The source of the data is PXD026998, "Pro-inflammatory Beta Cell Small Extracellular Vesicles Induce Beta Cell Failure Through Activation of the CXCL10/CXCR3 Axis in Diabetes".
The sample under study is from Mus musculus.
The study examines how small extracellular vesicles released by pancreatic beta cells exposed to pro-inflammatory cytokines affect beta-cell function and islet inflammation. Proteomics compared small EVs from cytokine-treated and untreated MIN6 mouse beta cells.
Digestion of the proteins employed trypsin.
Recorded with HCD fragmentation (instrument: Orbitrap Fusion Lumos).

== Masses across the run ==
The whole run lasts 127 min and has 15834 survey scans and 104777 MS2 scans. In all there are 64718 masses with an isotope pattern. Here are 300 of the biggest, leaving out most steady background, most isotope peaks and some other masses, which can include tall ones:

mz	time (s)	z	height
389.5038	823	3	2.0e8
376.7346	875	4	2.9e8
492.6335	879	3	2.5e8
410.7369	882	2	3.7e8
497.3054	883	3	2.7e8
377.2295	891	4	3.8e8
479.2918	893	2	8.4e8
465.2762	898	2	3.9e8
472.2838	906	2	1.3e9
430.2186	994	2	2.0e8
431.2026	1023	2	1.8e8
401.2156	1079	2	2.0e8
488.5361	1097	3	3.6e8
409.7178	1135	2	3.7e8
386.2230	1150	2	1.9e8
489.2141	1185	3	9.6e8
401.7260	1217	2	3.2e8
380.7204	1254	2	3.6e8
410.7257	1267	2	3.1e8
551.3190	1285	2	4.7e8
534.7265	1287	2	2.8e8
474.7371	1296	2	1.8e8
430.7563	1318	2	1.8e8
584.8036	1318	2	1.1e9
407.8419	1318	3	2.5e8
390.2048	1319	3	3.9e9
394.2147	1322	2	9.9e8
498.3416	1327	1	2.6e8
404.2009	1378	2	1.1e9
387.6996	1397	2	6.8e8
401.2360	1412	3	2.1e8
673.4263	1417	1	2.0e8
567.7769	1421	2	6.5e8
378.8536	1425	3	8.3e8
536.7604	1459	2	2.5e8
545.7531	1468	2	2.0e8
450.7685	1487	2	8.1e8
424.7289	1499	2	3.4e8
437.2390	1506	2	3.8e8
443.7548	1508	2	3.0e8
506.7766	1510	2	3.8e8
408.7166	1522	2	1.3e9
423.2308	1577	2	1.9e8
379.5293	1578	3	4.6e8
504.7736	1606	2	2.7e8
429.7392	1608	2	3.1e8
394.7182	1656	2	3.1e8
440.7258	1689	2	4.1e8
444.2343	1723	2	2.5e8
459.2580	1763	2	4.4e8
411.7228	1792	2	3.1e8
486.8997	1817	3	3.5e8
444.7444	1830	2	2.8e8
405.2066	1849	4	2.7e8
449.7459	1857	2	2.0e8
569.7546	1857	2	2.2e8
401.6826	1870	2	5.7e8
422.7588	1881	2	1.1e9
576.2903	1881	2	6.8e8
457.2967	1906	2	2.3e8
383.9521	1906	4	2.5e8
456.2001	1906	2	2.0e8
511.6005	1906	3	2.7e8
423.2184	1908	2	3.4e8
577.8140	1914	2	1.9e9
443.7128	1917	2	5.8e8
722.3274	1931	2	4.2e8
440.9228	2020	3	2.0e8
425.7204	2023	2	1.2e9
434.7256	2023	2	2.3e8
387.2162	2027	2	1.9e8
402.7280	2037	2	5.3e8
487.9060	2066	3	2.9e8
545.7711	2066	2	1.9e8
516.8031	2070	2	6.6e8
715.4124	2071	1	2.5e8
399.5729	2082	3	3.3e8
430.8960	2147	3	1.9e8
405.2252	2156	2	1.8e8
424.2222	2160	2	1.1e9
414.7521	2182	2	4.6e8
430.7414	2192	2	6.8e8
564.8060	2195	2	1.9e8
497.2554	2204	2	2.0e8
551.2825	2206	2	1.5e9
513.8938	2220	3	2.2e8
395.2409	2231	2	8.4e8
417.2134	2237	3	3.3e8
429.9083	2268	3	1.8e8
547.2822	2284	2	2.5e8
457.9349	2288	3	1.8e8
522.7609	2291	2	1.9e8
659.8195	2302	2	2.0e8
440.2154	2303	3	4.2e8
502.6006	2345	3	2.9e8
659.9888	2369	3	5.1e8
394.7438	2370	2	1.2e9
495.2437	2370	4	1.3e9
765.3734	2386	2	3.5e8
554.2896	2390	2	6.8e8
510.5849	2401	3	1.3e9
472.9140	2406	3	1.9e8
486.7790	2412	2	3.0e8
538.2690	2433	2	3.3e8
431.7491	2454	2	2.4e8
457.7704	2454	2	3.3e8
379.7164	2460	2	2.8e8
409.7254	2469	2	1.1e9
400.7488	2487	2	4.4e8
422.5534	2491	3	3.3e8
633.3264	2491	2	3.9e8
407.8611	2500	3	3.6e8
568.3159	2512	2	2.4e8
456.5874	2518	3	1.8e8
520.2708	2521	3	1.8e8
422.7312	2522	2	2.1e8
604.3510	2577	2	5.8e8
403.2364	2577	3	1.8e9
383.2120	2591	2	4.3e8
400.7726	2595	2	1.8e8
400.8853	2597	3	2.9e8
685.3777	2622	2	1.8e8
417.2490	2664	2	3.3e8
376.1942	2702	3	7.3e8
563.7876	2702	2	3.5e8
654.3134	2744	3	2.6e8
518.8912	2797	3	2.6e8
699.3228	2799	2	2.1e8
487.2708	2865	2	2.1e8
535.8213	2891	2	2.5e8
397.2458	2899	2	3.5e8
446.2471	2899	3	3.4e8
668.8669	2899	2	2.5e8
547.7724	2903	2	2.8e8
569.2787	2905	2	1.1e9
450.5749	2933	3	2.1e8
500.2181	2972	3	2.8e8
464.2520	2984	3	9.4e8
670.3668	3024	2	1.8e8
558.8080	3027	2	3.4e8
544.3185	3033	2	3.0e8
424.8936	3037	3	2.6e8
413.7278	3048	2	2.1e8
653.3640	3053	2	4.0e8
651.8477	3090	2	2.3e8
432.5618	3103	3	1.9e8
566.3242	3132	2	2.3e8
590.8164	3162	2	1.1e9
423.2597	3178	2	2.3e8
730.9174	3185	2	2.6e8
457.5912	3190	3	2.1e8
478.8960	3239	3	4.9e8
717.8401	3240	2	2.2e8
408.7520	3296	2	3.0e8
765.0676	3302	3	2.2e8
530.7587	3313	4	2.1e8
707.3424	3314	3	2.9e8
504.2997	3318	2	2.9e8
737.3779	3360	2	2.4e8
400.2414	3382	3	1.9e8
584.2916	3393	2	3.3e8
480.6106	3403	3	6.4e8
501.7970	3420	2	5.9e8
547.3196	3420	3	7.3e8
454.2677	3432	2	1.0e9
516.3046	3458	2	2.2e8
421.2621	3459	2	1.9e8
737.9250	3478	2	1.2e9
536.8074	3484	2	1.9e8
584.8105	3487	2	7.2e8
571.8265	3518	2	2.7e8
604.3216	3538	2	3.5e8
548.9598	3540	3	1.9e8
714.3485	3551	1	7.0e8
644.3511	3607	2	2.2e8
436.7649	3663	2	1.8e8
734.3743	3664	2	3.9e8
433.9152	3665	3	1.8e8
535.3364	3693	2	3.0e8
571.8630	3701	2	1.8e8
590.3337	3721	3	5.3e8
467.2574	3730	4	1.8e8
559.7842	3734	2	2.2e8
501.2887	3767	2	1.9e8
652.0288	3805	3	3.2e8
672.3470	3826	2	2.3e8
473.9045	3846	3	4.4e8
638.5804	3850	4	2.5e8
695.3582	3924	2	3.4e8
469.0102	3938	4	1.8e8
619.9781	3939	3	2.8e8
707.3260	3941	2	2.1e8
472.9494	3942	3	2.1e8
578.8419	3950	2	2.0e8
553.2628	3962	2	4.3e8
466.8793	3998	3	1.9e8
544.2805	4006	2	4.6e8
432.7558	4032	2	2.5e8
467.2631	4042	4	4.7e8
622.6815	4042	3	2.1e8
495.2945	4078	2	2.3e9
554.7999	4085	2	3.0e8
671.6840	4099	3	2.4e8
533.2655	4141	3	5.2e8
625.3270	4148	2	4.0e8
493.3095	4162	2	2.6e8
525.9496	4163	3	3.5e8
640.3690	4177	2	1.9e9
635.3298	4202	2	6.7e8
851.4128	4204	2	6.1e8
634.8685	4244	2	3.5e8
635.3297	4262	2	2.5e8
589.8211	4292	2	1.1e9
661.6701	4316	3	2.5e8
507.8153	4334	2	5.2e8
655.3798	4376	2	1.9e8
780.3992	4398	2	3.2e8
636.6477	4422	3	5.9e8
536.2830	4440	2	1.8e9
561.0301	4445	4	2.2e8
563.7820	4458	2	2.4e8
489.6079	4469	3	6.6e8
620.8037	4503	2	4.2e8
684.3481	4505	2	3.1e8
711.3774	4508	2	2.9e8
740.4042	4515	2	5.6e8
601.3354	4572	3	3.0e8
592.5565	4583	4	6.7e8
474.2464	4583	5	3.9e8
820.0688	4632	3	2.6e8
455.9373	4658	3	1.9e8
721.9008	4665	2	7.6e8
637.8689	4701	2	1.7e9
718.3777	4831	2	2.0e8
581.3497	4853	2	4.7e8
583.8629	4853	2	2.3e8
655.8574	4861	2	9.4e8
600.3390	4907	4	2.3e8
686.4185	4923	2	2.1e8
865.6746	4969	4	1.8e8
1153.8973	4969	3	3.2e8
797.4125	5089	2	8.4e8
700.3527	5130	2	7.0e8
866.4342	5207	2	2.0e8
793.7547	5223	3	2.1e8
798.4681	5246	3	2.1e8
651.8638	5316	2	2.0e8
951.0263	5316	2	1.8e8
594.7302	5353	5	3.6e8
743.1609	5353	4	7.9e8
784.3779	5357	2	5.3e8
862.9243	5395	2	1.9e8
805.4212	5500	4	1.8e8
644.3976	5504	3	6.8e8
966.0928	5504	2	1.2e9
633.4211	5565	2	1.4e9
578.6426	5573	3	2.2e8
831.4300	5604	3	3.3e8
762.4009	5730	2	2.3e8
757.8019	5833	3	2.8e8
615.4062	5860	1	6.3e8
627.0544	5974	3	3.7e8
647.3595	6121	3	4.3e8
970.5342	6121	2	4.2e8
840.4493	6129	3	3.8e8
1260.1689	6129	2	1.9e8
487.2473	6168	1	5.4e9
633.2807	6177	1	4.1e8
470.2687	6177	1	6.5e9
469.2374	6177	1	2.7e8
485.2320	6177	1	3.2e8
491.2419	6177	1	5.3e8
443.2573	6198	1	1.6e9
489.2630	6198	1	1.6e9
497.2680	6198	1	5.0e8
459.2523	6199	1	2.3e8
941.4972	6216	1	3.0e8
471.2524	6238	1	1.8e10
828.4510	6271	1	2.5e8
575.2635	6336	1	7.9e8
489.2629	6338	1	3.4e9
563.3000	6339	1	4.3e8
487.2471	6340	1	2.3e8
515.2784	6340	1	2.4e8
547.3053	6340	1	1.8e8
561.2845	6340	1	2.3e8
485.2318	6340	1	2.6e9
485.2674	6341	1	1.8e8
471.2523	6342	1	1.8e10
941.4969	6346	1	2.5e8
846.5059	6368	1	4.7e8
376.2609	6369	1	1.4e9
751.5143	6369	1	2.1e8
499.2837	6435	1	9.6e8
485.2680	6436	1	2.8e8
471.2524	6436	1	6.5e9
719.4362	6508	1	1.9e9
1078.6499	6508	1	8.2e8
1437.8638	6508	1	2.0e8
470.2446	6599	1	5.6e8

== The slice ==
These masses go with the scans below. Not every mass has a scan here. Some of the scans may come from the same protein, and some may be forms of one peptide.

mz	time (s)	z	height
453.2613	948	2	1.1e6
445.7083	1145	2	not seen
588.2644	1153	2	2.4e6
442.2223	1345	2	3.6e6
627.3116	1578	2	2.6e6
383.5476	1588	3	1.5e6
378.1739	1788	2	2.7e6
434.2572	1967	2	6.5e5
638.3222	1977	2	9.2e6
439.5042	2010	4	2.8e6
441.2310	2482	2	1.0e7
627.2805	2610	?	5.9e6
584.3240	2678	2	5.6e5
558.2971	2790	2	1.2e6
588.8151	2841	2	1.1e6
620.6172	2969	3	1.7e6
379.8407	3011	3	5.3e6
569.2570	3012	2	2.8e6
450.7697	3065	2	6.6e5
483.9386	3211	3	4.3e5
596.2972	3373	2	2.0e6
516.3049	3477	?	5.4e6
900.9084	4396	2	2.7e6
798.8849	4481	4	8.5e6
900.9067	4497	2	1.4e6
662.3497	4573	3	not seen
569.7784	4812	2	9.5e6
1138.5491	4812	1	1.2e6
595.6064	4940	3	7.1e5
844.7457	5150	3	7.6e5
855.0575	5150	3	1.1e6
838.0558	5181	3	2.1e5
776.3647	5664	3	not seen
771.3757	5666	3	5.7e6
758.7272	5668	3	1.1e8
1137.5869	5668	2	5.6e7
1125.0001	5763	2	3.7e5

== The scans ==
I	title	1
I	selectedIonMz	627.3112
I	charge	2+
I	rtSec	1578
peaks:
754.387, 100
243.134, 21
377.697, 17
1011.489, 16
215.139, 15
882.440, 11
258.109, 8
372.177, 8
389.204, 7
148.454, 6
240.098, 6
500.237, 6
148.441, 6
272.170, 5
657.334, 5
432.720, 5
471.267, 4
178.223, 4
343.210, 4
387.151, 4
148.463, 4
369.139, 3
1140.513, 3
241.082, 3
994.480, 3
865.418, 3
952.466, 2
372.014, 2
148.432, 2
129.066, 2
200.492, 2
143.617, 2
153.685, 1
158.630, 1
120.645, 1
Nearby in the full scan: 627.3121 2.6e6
Peptide call: LEEQPGEQAPR (very strong)
From: Hepatoma-derived growth factor-related protein 2 (Hdgfl2, Q3UMU9)
Ion assignments: a2 215.139 | int EQ-H2O 240.098 | b2 243.134 | int EQ 258.109 | y2 272.170 | y3 343.210 | int EEQ-H2O 369.139 | b3 372.177 | y7^2+ 377.697 | int EEQ 387.151 | y8-H2O^2+ 432.720 | y4 471.267 | b4 500.237 | y6 657.334 | y7 754.387 | y8-NH3 865.418 | y8 882.440 | y9 1011.489

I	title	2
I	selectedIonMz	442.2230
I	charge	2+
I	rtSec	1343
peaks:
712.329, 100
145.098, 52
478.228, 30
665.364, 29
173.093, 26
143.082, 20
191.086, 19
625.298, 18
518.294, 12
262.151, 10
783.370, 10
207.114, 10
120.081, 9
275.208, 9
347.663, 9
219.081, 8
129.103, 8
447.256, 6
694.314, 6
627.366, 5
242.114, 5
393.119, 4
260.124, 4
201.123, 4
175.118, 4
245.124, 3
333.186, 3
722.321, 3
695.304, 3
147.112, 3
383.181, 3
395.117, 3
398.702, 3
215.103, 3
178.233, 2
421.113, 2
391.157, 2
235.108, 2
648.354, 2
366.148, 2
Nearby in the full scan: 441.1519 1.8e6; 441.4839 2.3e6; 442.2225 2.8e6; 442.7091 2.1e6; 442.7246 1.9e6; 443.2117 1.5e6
Peptide call: SMFAGDKK (very strong)
From: ERO1-like protein beta (Ero1b, Q8R2E9)
Ion assignments: immonium F 120.081 | y1-H2O 129.103 | y1 147.112 | a2 191.086 | b2 219.081 | y2 275.208 | y6^2+ 333.186 | b3 366.148 | y7^2+ 398.702 | y4 447.256 | y5 518.294 | y6 665.364
Likely co-fragmented peptide: TASFSESR (2+, m/z 442.71): b2 173.093 | y1 175.118 | b3 260.124 | y2 262.151 | y4 478.228 | y5 625.298 | y6 712.329

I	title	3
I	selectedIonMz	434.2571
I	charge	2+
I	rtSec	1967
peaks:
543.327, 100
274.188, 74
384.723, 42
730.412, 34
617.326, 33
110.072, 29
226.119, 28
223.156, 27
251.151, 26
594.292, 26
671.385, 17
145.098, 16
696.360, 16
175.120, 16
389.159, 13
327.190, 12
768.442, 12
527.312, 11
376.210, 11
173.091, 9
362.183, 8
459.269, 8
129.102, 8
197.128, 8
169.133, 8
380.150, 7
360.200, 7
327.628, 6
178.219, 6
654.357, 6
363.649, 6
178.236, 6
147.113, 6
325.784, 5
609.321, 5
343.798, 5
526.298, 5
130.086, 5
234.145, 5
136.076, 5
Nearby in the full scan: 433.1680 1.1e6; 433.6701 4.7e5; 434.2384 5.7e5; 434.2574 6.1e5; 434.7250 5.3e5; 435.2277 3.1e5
Peptide call: VPQPGTLR (strong)
From: Low-density lipoprotein receptor-related protein 11 (Lrp11, Q8CB67)
Ion assignments: a2 169.133 | y1 175.120 | b2 197.128 | y6-H2O^2+ 327.190 | y7-NH3^2+ 376.210 | y7^2+ 384.723 | y5-NH3 526.298 | y5 543.327 | y6-NH3 654.357 | y6 671.385 | y7 768.442

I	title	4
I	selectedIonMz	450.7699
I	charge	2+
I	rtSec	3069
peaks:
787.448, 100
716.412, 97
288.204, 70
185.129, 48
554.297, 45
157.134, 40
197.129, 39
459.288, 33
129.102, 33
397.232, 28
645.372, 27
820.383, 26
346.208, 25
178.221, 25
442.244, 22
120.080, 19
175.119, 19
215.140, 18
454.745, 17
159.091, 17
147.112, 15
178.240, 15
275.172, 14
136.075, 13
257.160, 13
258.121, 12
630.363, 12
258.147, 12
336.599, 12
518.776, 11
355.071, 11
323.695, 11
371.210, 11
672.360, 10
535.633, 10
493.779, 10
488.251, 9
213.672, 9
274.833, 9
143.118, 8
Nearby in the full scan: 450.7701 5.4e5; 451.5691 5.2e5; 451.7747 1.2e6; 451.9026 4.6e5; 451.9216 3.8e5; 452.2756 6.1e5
Peptide call: IAAWLAQK (very strong)
From: Cathepsin F (Ctsf, Q9R013)
Ion assignments: y1-H2O 129.102 | y1 147.112 | a2 157.134 | immonium W 159.091 | b2 185.129 | y2-H2O 257.160 | y2-NH3 258.147 | y2 275.172 | y3 346.208 | int AWL 371.210 | b4 442.244 | y4 459.288 | y5 645.372 | y6 716.412 | y7 787.448

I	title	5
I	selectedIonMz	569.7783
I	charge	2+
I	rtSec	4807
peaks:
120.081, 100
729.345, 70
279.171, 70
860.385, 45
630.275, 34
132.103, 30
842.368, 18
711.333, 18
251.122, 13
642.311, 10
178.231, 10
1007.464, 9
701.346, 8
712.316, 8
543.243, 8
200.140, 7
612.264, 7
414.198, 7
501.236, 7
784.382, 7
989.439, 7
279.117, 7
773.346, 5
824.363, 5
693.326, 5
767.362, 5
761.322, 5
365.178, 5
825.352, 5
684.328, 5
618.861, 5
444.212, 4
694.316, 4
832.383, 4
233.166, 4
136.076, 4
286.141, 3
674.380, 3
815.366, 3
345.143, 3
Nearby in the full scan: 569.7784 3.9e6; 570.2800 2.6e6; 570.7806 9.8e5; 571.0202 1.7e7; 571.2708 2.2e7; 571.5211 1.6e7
Peptide call: SPTSQEVMFL (very strong)
Ion assignments: immonium F 120.081 | y1 132.103 | int MF-CO 251.122 | int MF 279.117 | y2 279.171 | b3 286.141 | int SQE 345.143 | int PTSQ 414.198 | int SQEV 444.212 | b5 501.236 | int PTSQE 543.243 | b6-H2O 612.264 | b6 630.275 | int PTSQEV 642.311 | a7 701.346 | b7-H2O 711.333 | b7-NH3 712.316 | b7 729.345 | b8-H2O 842.368 | b8 860.385 | b9-H2O 989.439 | b9 1007.464

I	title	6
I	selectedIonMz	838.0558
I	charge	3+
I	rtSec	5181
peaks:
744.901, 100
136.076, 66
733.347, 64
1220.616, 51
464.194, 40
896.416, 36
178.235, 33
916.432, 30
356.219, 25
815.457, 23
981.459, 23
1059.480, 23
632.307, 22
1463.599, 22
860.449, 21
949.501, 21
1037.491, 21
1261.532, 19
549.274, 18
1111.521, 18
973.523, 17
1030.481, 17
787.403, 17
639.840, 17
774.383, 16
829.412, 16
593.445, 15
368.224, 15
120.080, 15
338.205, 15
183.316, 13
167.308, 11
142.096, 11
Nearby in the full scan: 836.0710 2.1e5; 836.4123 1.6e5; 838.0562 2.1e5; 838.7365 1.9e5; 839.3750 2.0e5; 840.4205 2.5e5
Peptide call: EYNELLTAISDSDYYTDDINR at M+2 (strong)
From: Exostosin-2 (Ext2, P70428)
Ion assignments: immonium Y 136.076 | int ELL 356.219 | y5 632.307 | y6 733.347 | y7 896.416 | b8-H2O 916.432 | y8 1059.480 | y10 1261.532 | y12 1463.599

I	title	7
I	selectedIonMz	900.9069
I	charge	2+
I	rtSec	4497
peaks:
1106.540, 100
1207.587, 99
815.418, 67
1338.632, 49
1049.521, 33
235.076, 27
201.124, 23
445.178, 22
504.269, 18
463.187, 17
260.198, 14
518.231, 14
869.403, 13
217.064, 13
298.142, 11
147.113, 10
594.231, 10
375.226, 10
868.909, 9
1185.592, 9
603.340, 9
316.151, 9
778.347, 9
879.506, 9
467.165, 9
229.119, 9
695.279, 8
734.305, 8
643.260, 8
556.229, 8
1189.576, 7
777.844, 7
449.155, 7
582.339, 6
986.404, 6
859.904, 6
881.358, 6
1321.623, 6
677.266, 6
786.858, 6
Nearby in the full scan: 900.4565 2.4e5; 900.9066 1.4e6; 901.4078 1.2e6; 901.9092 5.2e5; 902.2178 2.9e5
Peptide call: DISM[Oxidation]MTGFSPDVEDLK (very strong)
Ion assignments: y1 147.113 | a2 201.124 | int SM[Oxidation]-H2O 217.064 | b2 229.119 | int SM[Oxidation] 235.076 | y2 260.198 | b3-H2O 298.142 | b3 316.151 | y3 375.226 | b4-H2O 445.178 | b4 463.187 | int SM[Oxidation]MT 467.165 | y4 504.269 | int PDVED 556.229 | b5 594.231 | y5 603.340 | b6-H2O 677.266 | b6 695.279 | y14-H2O^2+ 777.844 | y14-NH3^2+ 778.347 | y14^2+ 786.858 | y7 815.418 | parent-CH4SO^2+ 868.909 | parent-CH4SO^2+ isotope 869.403 | b8-H2O 881.358 | b9 986.404 | y9 1049.521 | y10 1106.540 | y11-H2O 1189.576 | y11 1207.587 | y12 1338.632

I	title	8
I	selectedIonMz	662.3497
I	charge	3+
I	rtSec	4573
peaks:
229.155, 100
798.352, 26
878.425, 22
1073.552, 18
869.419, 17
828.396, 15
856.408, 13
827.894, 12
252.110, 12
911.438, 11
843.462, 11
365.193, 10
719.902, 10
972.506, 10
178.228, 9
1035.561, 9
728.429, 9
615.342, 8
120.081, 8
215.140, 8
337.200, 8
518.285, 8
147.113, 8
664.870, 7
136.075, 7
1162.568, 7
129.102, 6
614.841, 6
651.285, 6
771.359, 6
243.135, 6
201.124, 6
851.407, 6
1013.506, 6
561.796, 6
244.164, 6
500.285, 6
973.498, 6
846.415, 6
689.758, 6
Peptide call: unassigned

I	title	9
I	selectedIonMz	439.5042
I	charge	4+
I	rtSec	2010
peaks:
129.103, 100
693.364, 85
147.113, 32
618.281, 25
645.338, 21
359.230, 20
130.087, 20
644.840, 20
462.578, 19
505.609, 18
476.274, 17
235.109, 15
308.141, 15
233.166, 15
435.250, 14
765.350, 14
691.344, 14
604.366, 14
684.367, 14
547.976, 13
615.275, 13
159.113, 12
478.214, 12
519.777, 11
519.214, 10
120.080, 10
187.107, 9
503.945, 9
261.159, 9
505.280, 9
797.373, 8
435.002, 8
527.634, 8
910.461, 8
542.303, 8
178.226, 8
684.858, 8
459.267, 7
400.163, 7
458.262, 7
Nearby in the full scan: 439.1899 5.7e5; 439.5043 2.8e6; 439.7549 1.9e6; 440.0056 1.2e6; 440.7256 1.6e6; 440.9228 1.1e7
Peptide call: LKKPPTDEELKETVK (very strong)
From: Protein DEK (Dek, Q7TNV0)
Ion assignments: y1-H2O 129.103 | y1-NH3 130.087 | y1 147.113 | y6^2+ 359.230 | parent-H2O^4+ 435.002 | parent-NH3^4+ 435.250 | y4-H2O 458.262 | y12^3+ 462.578 | y4 476.274 | b13^3+ 503.945 | y13^3+ 505.280 | b9^2+ 519.777 | y14^3+ 547.976 | y5 604.366 | y11^2+ 644.840 | y11^2+ isotope 645.338 | y12^2+ 693.364

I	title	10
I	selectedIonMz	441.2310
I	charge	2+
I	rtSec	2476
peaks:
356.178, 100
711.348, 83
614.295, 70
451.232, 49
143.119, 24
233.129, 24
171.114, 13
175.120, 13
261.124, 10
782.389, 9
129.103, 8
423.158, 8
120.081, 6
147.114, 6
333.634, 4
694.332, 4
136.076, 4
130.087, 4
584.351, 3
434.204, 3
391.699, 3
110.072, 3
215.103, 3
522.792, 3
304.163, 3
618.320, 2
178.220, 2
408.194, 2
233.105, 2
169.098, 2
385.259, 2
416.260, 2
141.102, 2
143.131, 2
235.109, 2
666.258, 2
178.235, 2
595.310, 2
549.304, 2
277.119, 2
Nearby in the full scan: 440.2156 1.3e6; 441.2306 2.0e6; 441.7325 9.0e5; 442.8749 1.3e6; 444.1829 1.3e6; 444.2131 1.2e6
Peptide call: VAPYFER (very strong)
From: ERO1-like protein beta (Ero1b, Q8R2E9)
Ion assignments: immonium F 120.081 | immonium Y 136.076 | int AP-CO 141.102 | a2 143.119 | int AP 169.098 | b2 171.114 | y1 175.120 | int PY-CO 233.129 | int PY 261.124 | int FE 277.119 | y2 304.163 | y5^2+ 356.178 | y6^2+ 391.699 | int PYF 408.194 | y3-NH3 434.204 | y3 451.232 | y4 614.295 | y5 711.348 | y6 782.389

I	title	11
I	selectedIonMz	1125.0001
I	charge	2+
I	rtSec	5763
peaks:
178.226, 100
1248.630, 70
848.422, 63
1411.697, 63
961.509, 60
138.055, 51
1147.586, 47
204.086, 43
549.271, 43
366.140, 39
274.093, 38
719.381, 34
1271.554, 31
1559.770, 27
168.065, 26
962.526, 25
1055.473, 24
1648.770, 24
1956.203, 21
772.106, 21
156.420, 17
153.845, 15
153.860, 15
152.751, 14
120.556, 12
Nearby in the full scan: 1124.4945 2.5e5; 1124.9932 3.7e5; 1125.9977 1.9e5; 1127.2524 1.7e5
Peptide call: GEDDGESFYTWLEGLC[Carbamidomethyl]LEK at M+1 (strong)
From: ERO1-like protein beta (Ero1b, Q8R2E9)
Ion assignments: y4 549.271 | y6 719.381 | y7 848.422 | y8 961.509 | y9 1147.586 | y10 1248.630 | y11 1411.697

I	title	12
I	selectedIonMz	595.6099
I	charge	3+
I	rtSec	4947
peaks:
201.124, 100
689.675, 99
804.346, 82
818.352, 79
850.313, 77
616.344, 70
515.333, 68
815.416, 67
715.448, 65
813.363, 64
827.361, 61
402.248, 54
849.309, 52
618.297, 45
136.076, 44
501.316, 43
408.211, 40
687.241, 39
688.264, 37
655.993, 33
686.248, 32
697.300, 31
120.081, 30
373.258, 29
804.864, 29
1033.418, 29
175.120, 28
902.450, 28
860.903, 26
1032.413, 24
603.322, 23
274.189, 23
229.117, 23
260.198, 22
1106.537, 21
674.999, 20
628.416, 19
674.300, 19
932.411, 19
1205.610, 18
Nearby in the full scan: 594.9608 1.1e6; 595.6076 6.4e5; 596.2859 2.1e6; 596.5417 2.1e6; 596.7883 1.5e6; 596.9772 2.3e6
Against scan 7, the neutral mass is about 15.99 Da lighter. Recurring here: scan 7's b2, y2, y7 and y10.
Peptide call: DISMMTGFSPDVEDLK (strong)
Ion assignments: immonium F 120.081 | a2 201.124 | b2 229.117 | y2 260.198 | y7^2+ 408.211 | y7 815.416 | y8 902.450 | y10 1106.537

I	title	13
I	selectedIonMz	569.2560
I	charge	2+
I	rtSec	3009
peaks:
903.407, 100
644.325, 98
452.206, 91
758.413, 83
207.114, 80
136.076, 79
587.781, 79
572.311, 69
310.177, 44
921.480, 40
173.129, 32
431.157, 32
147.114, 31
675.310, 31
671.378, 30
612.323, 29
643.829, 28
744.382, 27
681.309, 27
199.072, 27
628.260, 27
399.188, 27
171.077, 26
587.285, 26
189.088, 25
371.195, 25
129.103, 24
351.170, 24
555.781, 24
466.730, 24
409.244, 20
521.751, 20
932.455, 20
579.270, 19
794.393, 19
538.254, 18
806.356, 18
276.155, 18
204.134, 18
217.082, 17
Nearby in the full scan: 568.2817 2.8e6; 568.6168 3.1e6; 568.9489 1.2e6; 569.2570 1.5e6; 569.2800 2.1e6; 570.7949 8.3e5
Peptide call: SFPMHFDEK (very strong)
From: ERO1-like protein beta (Ero1b, Q8R2E9)
Ion assignments: y1-H2O 129.103 | y1 147.114 | a2 207.114 | y2 276.155 | y7^2+ 452.206 | y4 538.254 | int PMHFD 628.260 | y5 675.310 | y6 806.356 | y7 903.407

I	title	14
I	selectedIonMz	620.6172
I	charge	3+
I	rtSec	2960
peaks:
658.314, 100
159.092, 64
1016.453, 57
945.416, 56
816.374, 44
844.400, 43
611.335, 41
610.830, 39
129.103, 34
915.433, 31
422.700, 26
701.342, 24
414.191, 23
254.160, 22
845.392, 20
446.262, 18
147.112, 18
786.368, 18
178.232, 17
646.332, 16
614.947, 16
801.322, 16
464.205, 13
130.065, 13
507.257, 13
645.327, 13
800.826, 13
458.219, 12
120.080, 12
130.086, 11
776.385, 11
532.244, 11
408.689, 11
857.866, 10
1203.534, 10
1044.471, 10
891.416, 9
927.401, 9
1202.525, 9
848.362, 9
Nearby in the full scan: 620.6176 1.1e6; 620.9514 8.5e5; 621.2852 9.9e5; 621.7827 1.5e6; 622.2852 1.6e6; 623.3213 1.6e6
Peptide call: RPC[Carbamidomethyl]PFWAEDGHC[Carbamidomethyl]SIK (very strong)
From: ERO1-like protein beta (Ero1b, Q8R2E9)
Ion assignments: immonium F 120.080 | y1-H2O 129.103 | y1-NH3 130.086 | y1 147.112 | immonium W 159.092 | b2 254.160 | y7^2+ 408.689 | b3 414.191 | b6^2+ 422.700 | b7^2+ 458.219 | y8-H2O^2+ 464.205 | y4 507.257 | parent-NH3^3+ 614.947 | b5 658.314 | y6 701.342 | b13^2+ 800.826 | b13^2+ isotope 801.322 | y7 816.374 | b6 844.400 | b14-H2O^2+ 848.362 | b7 915.433 | y8-H2O 927.401 | y8 945.416 | y9 1016.453 | b8 1044.471 | y10 1202.525 | y10 isotope 1203.534

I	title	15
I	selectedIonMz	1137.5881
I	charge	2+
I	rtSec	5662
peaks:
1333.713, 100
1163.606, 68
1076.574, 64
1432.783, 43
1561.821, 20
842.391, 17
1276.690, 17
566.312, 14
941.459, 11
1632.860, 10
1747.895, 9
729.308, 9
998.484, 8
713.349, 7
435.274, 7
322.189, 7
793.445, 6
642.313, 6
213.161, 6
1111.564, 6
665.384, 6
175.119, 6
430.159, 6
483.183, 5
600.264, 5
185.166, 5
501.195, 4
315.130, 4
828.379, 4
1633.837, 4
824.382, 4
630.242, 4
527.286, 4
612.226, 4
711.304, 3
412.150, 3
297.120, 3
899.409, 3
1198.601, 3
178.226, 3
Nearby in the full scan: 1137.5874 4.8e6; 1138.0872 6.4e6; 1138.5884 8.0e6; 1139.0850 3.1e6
Peptide call: IVEGQDAEVGLSPWQVMLFR (very strong)
Ion assignments: y1 175.119 | a2 185.166 | b2 213.161 | int EGQ-H2O 297.120 | int EGQ 315.130 | y2 322.189 | int EGQD 430.159 | y3 435.274 | b5 527.286 | y4 566.312 | b6 642.313 | y5 665.384 | b7 713.349 | y6 793.445 | b8-H2O 824.382 | b8 842.391 | b9 941.459 | b10 998.484 | y8 1076.574 | b11 1111.564 | y9 1163.606 | b12 1198.601 | y10 1276.690 | y11 1333.713 | y12 1432.783 | y13 1561.821 | y14 1632.860 | y15 1747.895

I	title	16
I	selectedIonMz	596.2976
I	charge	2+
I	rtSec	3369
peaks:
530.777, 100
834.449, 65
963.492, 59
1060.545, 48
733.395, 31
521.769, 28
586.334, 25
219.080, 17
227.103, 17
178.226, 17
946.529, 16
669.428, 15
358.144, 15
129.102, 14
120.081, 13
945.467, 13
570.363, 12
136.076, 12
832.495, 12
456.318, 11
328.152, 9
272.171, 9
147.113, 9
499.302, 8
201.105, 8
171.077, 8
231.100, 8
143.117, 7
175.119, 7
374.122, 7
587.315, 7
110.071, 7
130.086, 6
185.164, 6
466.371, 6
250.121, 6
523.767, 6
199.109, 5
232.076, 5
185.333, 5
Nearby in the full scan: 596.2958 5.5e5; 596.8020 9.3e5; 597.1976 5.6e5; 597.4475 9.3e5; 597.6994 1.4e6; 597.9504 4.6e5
Peptide call: MPETFSNLPR (very strong)
From: NEDD4 family-interacting protein 1 (Ndfip1, Q8R0W6)
Ion assignments: immonium F 120.081 | y1 175.119 | int PE-CO 199.109 | a2 201.105 | int PE 227.103 | int ET 231.100 | y2 272.171 | int PET 328.152 | b3 358.144 | y4 499.302 | y9-H2O^2+ 521.769 | y9^2+ 530.777 | y5 586.334 | y6 733.395 | y7 834.449 | y8 963.492 | y9 1060.545

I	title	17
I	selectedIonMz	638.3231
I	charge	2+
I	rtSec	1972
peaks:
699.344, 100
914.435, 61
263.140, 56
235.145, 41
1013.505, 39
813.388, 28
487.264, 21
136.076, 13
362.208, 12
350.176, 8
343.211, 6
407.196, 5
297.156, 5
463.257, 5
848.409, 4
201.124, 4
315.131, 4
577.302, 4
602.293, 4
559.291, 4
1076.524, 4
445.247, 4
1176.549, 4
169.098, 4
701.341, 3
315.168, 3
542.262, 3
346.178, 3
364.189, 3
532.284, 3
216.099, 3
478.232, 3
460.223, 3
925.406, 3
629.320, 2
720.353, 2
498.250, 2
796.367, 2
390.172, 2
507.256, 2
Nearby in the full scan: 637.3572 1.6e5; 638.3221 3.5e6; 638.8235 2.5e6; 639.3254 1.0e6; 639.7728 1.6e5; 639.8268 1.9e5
Peptide call: VYVTNPDGSPAR (very strong)
Ion assignments: immonium Y 136.076 | int PA 169.098 | int VT 201.124 | int TN 216.099 | a2 235.145 | b2 263.140 | int VTN-H2O 297.156 | int VTN 315.168 | y3 343.211 | int YVT-H2O 346.178 | y7^2+ 350.176 | b3 362.208 | int YVT 364.189 | y8^2+ 407.196 | b4-H2O 445.247 | b4 463.257 | int YVTN 478.232 | y5 487.264 | y10-H2O^2+ 498.250 | y10^2+ 507.256 | b5-H2O 559.291 | b5 577.302 | y6 602.293 | parent-H2O^2+ 629.320 | y7 699.344 | y8-NH3 796.367 | y8 813.388 | y9 914.435 | y10 1013.505

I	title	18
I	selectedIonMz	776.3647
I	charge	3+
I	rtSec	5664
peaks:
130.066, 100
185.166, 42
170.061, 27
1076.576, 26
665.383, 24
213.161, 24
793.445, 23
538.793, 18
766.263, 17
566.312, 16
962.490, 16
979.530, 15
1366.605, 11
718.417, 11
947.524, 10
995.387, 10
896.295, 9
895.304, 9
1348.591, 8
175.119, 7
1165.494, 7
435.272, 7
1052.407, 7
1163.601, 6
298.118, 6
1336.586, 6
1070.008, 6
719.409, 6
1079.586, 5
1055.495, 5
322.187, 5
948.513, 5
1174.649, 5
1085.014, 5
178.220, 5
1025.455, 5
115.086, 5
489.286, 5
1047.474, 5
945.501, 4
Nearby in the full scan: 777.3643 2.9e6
Against scan 15, this peptide measures about 52.91 Da heavier. The peaks in common include scan 15's y1, y2, y3, y4, y5, y6, y8 and y9. Moved by the same mass: that scan's b7 to 766.263, b8 to 895.304.
Peptide call: IVEGQDAEVGLSPWQVMLFR with an iron(III) ion in place of three protons (+52.911 Da) (unlocalised) (strong)
Ion assignments: y1 175.119 | a2 185.166 | b2 213.161 | y2 322.187 | y3 435.272 | y8^2+ 538.793 | y4 566.312 | y5 665.383 | b7 766.263 | y6 793.445 | b8 895.304 | y7-NH3 962.490 | y7 979.530 | y8 1076.576 | y9 1163.601

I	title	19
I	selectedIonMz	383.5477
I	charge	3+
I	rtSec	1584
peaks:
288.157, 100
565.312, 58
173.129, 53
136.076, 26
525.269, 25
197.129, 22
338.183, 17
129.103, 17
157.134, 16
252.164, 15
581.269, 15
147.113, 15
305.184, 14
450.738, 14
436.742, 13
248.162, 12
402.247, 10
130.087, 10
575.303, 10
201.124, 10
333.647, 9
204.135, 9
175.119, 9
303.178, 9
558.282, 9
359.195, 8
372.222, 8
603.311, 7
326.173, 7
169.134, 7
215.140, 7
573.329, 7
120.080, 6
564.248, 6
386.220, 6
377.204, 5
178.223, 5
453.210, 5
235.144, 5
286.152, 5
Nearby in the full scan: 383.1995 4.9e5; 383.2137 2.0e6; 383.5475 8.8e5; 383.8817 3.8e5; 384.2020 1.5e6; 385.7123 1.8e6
Peptide call: RRFDPVETK at M+1 (very strong)
From: ERO1-like protein beta (Ero1b, Q8R2E9)
Ion assignments: immonium F 120.080 | y1-H2O 129.103 | y1-NH3 130.087 | y1 147.113 | y2 248.162 | b4^2+ 288.157 | int PVE 326.173 | y3-H2O 359.195 | y3 377.204 | b6^2+ 386.220 | b7^2+ 450.738 | b4-NH3 558.282 | y5 573.329 | b4 575.303

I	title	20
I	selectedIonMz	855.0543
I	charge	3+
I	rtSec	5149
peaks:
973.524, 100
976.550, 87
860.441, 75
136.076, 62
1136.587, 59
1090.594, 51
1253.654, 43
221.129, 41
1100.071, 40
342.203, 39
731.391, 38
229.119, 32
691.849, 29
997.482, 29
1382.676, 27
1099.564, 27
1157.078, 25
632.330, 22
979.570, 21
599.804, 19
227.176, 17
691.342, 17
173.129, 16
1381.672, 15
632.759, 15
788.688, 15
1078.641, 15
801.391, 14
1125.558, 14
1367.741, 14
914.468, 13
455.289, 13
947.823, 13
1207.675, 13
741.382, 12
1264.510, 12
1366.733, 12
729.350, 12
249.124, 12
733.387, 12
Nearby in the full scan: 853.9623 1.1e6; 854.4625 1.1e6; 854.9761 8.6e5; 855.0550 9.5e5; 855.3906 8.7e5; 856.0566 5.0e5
Peptide call: SIPTVNENLENYYLEVNELEK + an iron(III) ion in place of three protons (+52.911 Da) (site open) (weak)
Ion assignments: immonium Y 136.076 | a2 173.129 | int LEV 342.203 | y5 632.330 | y6 731.391 | y7 860.441 | y8 973.524 | y9 1136.587 | b11 1264.510

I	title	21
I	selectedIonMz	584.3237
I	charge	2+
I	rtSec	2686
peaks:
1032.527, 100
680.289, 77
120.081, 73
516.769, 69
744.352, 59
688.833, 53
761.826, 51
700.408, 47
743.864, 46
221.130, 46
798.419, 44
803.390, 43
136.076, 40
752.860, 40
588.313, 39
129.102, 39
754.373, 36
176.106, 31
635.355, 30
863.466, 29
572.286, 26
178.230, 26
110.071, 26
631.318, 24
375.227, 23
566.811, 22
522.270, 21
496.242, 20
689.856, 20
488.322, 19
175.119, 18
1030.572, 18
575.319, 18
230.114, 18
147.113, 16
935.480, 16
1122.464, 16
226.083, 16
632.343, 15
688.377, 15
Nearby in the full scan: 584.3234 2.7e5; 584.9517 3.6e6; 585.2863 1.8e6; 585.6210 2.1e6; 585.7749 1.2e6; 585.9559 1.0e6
Peptide call: HQESVLVLDK (strong)
From: Exostosin-2 (Ext2, P70428)
Ion assignments: immonium H 110.071 | y1-H2O 129.102 | y1 147.113 | y3 375.227 | parent-H2O^2+ 575.319 | y9 1030.572
Likely co-fragmented peptide: FTQDTQPHYIYSPR (3+, m/z 584.95): y1 175.119 | y4 522.270 | y5 635.355 | y6 798.419 | y8 1032.527

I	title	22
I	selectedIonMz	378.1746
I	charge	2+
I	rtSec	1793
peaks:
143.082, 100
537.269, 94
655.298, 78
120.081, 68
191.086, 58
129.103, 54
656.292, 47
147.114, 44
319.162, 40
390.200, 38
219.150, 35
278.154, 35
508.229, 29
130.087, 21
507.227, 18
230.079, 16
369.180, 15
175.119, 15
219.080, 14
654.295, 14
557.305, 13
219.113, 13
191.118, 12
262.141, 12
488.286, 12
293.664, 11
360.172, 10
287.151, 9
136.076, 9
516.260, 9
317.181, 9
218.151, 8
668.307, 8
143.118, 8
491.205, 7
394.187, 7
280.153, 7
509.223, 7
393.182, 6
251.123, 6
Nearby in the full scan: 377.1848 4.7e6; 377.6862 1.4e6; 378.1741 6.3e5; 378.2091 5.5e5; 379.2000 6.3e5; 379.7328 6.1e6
Compared with scan 2, this peptide measures about 128.10 Da lighter. The peaks in common include that scan's b2 and y1. Moved by the same mass: that scan's y4 to 319.162 (y3 here), y5 to 390.200 (y4 here), y6 to 537.269 (y5 here).
Peptide call: SMFAGDK (very strong)
From: ERO1-like protein beta (Ero1b, Q8R2E9)
Ion assignments: immonium F 120.081 | y1-H2O 129.103 | y1-NH3 130.087 | y1 147.114 | a2 191.086 | b2 219.080 | y2 262.141 | y3 319.162 | y4 390.200 | y5 537.269 | y6 668.307

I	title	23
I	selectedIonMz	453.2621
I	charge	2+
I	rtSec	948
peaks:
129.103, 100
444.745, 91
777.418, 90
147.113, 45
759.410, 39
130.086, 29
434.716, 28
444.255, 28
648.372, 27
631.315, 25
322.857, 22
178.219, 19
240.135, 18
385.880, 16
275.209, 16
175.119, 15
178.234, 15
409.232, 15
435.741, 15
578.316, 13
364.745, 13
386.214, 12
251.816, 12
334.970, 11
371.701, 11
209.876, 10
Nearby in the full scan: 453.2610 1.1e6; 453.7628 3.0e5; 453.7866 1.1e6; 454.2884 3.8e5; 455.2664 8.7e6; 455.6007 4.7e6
Peptide call: KEEMLKK (strong)
From: Protein DEK (Dek, Q7TNV0)
Ion assignments: y1-H2O 129.103 | y1-NH3 130.086 | y1 147.113 | b2-H2O 240.135 | y2 275.209 | parent-H2O^2+ 444.255 | parent-NH3^2+ 444.745 | b5 631.315 | y5 648.372 | b6 759.410 | y6 777.418

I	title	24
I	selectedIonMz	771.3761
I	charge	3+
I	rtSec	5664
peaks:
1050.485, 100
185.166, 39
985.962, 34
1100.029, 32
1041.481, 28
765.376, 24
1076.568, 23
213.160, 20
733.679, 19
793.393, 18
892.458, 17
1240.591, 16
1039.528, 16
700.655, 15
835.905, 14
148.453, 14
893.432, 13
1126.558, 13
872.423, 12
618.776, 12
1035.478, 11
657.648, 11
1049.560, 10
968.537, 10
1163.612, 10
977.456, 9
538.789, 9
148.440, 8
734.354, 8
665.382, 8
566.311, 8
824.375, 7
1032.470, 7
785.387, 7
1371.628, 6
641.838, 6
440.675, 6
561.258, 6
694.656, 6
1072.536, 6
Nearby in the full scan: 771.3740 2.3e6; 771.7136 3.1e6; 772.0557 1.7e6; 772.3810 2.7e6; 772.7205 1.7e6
Peptide call: IVEGQDAEVGLSPWQVMLFR + a calcium ion in place of two protons (+37.947 Da) (site open) (weak)
Ion assignments: a2 185.166 | b2 213.160 | y8^2+ 538.789 | y4 566.311 | y17^3+ 657.648 | y5 665.382 | y18^3+ 700.655 | y19^3+ 733.679 | parent-H2O^3+ 765.376 | y14^2+ 835.905 | y15^2+ 893.432 | y17-NH3^2+ 977.456 | y17^2+ 985.962 | y18-H2O^2+ 1041.481 | y18^2+ 1050.485 | y8 1076.568 | y19^2+ 1100.029 | y9 1163.612

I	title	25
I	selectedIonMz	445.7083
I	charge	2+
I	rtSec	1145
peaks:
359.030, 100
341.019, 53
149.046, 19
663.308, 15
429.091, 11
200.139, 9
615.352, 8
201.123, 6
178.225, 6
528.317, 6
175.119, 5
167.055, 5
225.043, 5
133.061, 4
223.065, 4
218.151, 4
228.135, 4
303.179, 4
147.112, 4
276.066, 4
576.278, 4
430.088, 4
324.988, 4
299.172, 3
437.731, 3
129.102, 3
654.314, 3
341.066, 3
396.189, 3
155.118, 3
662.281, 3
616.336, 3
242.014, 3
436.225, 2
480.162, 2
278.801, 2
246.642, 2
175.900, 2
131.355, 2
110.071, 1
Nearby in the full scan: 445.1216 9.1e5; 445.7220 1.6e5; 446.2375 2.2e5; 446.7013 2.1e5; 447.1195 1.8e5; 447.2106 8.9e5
Peptide call: DC[Carbamidomethyl]SPVNAK (moderate)
From: Cathepsin F (Ctsf, Q9R013), if the peptide is right
Ion assignments: y1-H2O 129.102 | y1 147.112 | y2-H2O 200.139 | y2-NH3 201.123 | y2 218.151 | b2 276.066 | y6-H2O^2+ 299.172 | y5 528.317 | y6 615.352

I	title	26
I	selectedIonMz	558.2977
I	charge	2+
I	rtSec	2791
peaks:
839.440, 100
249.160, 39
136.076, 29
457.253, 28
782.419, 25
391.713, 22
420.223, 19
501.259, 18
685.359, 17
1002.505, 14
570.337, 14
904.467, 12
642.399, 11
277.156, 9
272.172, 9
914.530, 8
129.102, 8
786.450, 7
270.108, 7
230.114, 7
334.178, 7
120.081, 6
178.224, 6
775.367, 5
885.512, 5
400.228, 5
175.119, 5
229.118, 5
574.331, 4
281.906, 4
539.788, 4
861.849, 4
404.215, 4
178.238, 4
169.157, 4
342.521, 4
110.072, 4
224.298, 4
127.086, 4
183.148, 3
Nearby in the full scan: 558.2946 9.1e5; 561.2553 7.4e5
Peptide call: LYGPDIGQPR (very strong)
From: Heparanase (Hpse, Q6YGZ1)
Ion assignments: immonium Y 136.076 | y1 175.119 | int DI 229.118 | a2 249.160 | int GPD 270.108 | y2 272.172 | b2 277.156 | b3 334.178 | y7^2+ 391.713 | y3 400.228 | y8^2+ 420.223 | y4 457.253 | y5 570.337 | y6 685.359 | y7 782.419 | y8 839.440 | y9 1002.505

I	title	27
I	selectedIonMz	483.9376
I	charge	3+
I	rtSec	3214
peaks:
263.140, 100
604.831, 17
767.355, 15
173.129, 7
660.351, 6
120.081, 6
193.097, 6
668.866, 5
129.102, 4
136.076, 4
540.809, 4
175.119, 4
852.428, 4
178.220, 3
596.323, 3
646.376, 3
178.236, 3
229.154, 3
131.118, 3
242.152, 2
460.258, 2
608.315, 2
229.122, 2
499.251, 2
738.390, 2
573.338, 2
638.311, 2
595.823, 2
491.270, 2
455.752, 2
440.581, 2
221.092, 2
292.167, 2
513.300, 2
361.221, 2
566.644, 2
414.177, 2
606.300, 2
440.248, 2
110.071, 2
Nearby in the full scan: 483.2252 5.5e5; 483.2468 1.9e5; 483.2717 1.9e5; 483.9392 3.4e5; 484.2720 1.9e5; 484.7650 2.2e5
Peptide call: LQQVSRPTFFAR (very strong)
From: Xylosyltransferase 2 (Xylt2, Q9EPL0)
Ion assignments: immonium F 120.081 | y1 175.119 | b2 242.152 | b8^2+ 455.752 | y8^2+ 491.270 | y9^2+ 540.809 | y10-H2O^2+ 595.823 | y10-NH3^2+ 596.323 | y10^2+ 604.831 | y11-NH3^2+ 660.351 | y11^2+ 668.866 | y6 738.390

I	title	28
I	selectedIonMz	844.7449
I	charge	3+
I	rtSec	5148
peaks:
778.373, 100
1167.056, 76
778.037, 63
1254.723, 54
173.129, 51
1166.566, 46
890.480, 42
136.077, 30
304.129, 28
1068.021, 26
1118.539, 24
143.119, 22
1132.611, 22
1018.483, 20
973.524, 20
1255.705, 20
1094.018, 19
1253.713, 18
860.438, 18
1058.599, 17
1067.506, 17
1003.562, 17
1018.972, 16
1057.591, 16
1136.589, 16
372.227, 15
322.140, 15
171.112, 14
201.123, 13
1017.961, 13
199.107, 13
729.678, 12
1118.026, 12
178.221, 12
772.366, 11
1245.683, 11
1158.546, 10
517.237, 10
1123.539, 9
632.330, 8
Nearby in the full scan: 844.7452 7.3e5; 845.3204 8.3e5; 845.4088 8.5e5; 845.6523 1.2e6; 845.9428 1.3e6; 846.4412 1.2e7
Peptide call: SIPTVNENLENYYLEVNELEK + a sodium ion in place of a proton (+21.982 Da) (site open) (weak)
Ion assignments: immonium Y 136.077 | a2 173.129 | b2 201.123 | y5 632.330 | y19^3+ 778.037 | y19^3+ isotope 778.373 | y7 860.438 | y8 973.524 | y16^2+ 1017.961 | y17^2+ 1067.506 | y18^2+ 1118.026 | y9 1136.589 | y19^2+ 1166.566

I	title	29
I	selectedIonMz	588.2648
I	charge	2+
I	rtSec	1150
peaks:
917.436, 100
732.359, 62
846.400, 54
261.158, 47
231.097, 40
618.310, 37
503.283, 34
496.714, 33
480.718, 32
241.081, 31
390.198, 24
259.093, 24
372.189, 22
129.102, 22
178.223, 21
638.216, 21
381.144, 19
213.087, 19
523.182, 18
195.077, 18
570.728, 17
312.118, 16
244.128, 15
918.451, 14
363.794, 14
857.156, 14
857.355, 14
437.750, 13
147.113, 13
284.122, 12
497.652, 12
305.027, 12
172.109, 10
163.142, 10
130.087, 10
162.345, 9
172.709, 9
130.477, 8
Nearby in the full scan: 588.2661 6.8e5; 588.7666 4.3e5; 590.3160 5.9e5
Peptide call: EEANNDLENK (very strong)
From: Keratin, type I cytoskeletal 9 (KRT9, P35527, Homo sapiens) (or a close relative), a common contaminant
Ion assignments: y1-H2O 129.102 | y1-NH3 130.087 | y1 147.113 | a2 231.097 | b2-H2O 241.081 | y2-NH3 244.128 | b2 259.093 | y2 261.158 | b3-H2O 312.118 | y3-H2O 372.189 | y3 390.198 | y4 503.283 | y5 618.310 | y6 732.359 | y7 846.400 | y8 917.436

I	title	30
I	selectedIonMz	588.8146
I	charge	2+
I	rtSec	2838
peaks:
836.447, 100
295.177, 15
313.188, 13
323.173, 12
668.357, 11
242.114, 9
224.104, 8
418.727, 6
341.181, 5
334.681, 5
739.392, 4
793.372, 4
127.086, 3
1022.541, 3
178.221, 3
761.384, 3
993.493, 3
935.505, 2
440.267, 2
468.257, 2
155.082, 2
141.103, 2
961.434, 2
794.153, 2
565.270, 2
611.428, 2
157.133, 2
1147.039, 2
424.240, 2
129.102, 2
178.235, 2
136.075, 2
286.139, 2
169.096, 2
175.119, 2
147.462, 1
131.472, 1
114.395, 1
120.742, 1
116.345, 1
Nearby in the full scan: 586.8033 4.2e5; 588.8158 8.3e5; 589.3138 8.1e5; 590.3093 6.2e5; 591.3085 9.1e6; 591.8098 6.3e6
Peptide call: GPSVPAPMPAPR (very strong)
From: Low-density lipoprotein receptor-related protein 11 (Lrp11, Q8CB67)
Ion assignments: a2 127.086 | int PA-CO 141.103 | b2 155.082 | int PA 169.096 | y1 175.119 | b3-H2O 224.104 | b3 242.114 | a4 313.188 | b4-H2O 323.173 | y6^2+ 334.681 | b4 341.181 | y8^2+ 418.727 | y4 440.267 | y9^2+ 468.257 | y6 668.357 | y7 739.392 | y8 836.447 | y9 935.505 | y10 1022.541

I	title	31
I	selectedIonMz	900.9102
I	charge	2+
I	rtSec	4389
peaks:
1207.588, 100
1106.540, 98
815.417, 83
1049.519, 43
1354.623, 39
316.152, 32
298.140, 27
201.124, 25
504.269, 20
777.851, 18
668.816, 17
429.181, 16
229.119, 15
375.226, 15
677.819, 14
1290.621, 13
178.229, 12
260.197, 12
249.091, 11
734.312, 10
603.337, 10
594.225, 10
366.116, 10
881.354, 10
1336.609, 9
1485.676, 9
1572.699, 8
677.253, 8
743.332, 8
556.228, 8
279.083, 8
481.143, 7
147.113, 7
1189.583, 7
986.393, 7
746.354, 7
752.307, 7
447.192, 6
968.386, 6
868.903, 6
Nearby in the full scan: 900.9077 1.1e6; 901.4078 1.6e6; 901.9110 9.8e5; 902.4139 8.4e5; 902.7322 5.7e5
The same precursor as scan 7, but 2 min earlier. A modification may sit on another residue here, which would move the fragments between the two sites. Recurring here: that scan's y2, y3, y4, y5, y7, y9, y10 and y11.
Peptide call: DISMM[Oxidation]TGFSPDVEDLK (very strong)
Ion assignments: y1 147.113 | a2 201.124 | b2 229.119 | int M[Oxidation]T 249.091 | y2 260.197 | int MM[Oxidation] 279.083 | b3-H2O 298.140 | b3 316.152 | int SMM[Oxidation] 366.116 | y3 375.226 | b4-H2O 429.181 | b4 447.192 | y4 504.269 | int PDVED 556.228 | b5 594.225 | y5 603.337 | y12-H2O^2+ 668.816 | y12^2+ 677.819 | y13^2+ 743.332 | b7 752.307 | y14-H2O^2+ 777.851 | y7 815.417 | parent-CH4SO^2+ 868.903 | b8-H2O 881.354 | b9-H2O 968.386 | b9 986.393 | y9 1049.519 | y10 1106.540 | y11-H2O 1189.583 | y11 1207.588 | y12-CH4SO 1290.621 | y12-H2O 1336.609 | y12 1354.623 | y13 1485.676 | y14 1572.699

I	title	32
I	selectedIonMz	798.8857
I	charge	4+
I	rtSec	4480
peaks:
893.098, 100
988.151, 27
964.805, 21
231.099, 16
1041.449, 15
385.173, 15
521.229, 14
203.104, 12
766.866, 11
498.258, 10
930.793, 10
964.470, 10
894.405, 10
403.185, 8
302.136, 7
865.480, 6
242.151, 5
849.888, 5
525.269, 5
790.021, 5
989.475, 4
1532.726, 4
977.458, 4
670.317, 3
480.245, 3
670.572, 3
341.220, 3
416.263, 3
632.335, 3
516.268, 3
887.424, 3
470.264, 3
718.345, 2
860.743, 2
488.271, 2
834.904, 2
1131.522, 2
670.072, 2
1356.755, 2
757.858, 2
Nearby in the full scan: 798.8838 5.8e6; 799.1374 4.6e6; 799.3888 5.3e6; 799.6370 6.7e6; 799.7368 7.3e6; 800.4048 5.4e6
Peptide call: TEATIPLVPGRDEDFVGRDDFDDTDQLR (strong)
From: NEDD4 family-interacting protein 1 (Ndfip1, Q8R0W6)
Ion assignments: a2 203.104 | b2 231.099 | b3 302.136 | b4-H2O 385.173 | b4 403.185 | y3 416.263 | a5 488.271 | b5-H2O 498.258 | b5 516.268 | y5 632.335 | y20^3+ 790.021 | y14^2+ 849.888 | y22^3+ 860.743 | y23^3+ 893.098 | y24^3+ 930.793 | y25^3+ 964.470 | y25^3+ isotope 964.805 | y26^3+ 988.151
Likely co-fragmented peptide: GAIVPAQEVPPPTVPM[Oxidation]DYSWAR (3+, m/z 799.74): b3 242.151 | b4 341.220 | b9 865.480 | y8 1041.449 | b14 1356.755 | y13 1532.726

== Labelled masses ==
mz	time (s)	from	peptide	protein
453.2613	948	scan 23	KEEMLKK	Dek
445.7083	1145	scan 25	DC[Carbamidomethyl]SPVNAK (uncertain)	Ctsf, if the peptide is right
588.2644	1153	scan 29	EEANNDLENK	KRT9 of Homo sapiens (or a close relative), a contaminant
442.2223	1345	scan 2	SMFAGDKK	Ero1b
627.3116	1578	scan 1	LEEQPGEQAPR	Hdgfl2
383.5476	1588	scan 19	RRFDPVETK at M+1	Ero1b
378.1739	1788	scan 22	SMFAGDK	Ero1b
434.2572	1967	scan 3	VPQPGTLR	Lrp11
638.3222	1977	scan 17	VYVTNPDGSPAR	-
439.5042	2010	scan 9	LKKPPTDEELKETVK	Dek
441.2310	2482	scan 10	VAPYFER	Ero1b
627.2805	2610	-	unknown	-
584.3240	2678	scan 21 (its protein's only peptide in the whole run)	HQESVLVLDK	Ext2 (rests on one peptide)
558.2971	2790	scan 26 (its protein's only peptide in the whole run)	LYGPDIGQPR	Hpse (rests on one peptide)
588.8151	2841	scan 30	GPSVPAPMPAPR	Lrp11
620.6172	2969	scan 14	RPC[Carbamidomethyl]PFWAEDGHC[Carbamidomethyl]SIK	Ero1b
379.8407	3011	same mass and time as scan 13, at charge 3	SFPMHFDEK	Ero1b
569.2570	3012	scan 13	SFPMHFDEK	Ero1b
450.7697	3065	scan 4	IAAWLAQK	Ctsf
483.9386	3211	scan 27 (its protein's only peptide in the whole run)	LQQVSRPTFFAR	Xylt2 (rests on one peptide)
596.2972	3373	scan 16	MPETFSNLPR	Ndfip1
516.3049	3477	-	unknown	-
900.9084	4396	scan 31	DISMM[Oxidation]TGFSPDVEDLK	-
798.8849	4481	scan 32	TEATIPLVPGRDEDFVGRDDFDDTDQLR	Ndfip1
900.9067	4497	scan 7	DISM[Oxidation]MTGFSPDVEDLK	-
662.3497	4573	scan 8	unknown	-
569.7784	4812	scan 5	SPTSQEVMFL	-
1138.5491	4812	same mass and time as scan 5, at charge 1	SPTSQEVMFL	-
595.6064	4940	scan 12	DISMMTGFSPDVEDLK	-
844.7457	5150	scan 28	SIPTVNENLENYYLEVNELEK with a sodium ion in place of a proton (+21.982 Da); the site is not settled (only a guess)	-
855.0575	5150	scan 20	SIPTVNENLENYYLEVNELEK, carrying an iron(III) ion in place of three protons (+52.911 Da) at an undetermined site (only a guess)	-
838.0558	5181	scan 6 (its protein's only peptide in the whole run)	EYNELLTAISDSDYYTDDINR at M+2	Ext2 (rests on one peptide)
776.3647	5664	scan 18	IVEGQDAEVGLSPWQVMLFR with an iron(III) ion in place of three protons (+52.911 Da); the site is not settled	-
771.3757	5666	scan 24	IVEGQDAEVGLSPWQVMLFR, carrying a calcium ion in place of two protons (+37.947 Da) at an undetermined site (only a guess)	-
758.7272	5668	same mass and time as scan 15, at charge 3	IVEGQDAEVGLSPWQVMLFR	-
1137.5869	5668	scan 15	IVEGQDAEVGLSPWQVMLFR	-
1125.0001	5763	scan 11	GEDDGESFYTWLEGLC[Carbamidomethyl]LEK at M+1	Ero1b

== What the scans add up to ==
- Scans 2, 10, 11, 13, 14, 19 and 22: 7 peptides of ERO1-like protein beta (Ero1b, Q8R2E9). These scans cover residues 79-93, 225-243, 285-293, 317-323 and 352-368 of its 467 residues.
- Scans 3 and 30: 2 peptides of Low-density lipoprotein receptor-related protein 11 (Lrp11, Q8CB67). These scans cover residues 136-147 and 242-249 of its 483 residues.
- Scans 6 and 21: 2 peptides of Exostosin-2 (Ext2, P70428). These scans cover residues 129-149 and 276-285 of its 718 residues.
- Scans 9 and 23: 2 peptides of Protein DEK (Dek, Q7TNV0). These scans cover residues 149-155 and 321-335 of its 380 residues.
- Scans 16 and 32: 2 peptides of NEDD4 family-interacting protein 1 (Ndfip1, Q8R0W6). These scans cover residues 84-111 and 205-214 of its 221 residues.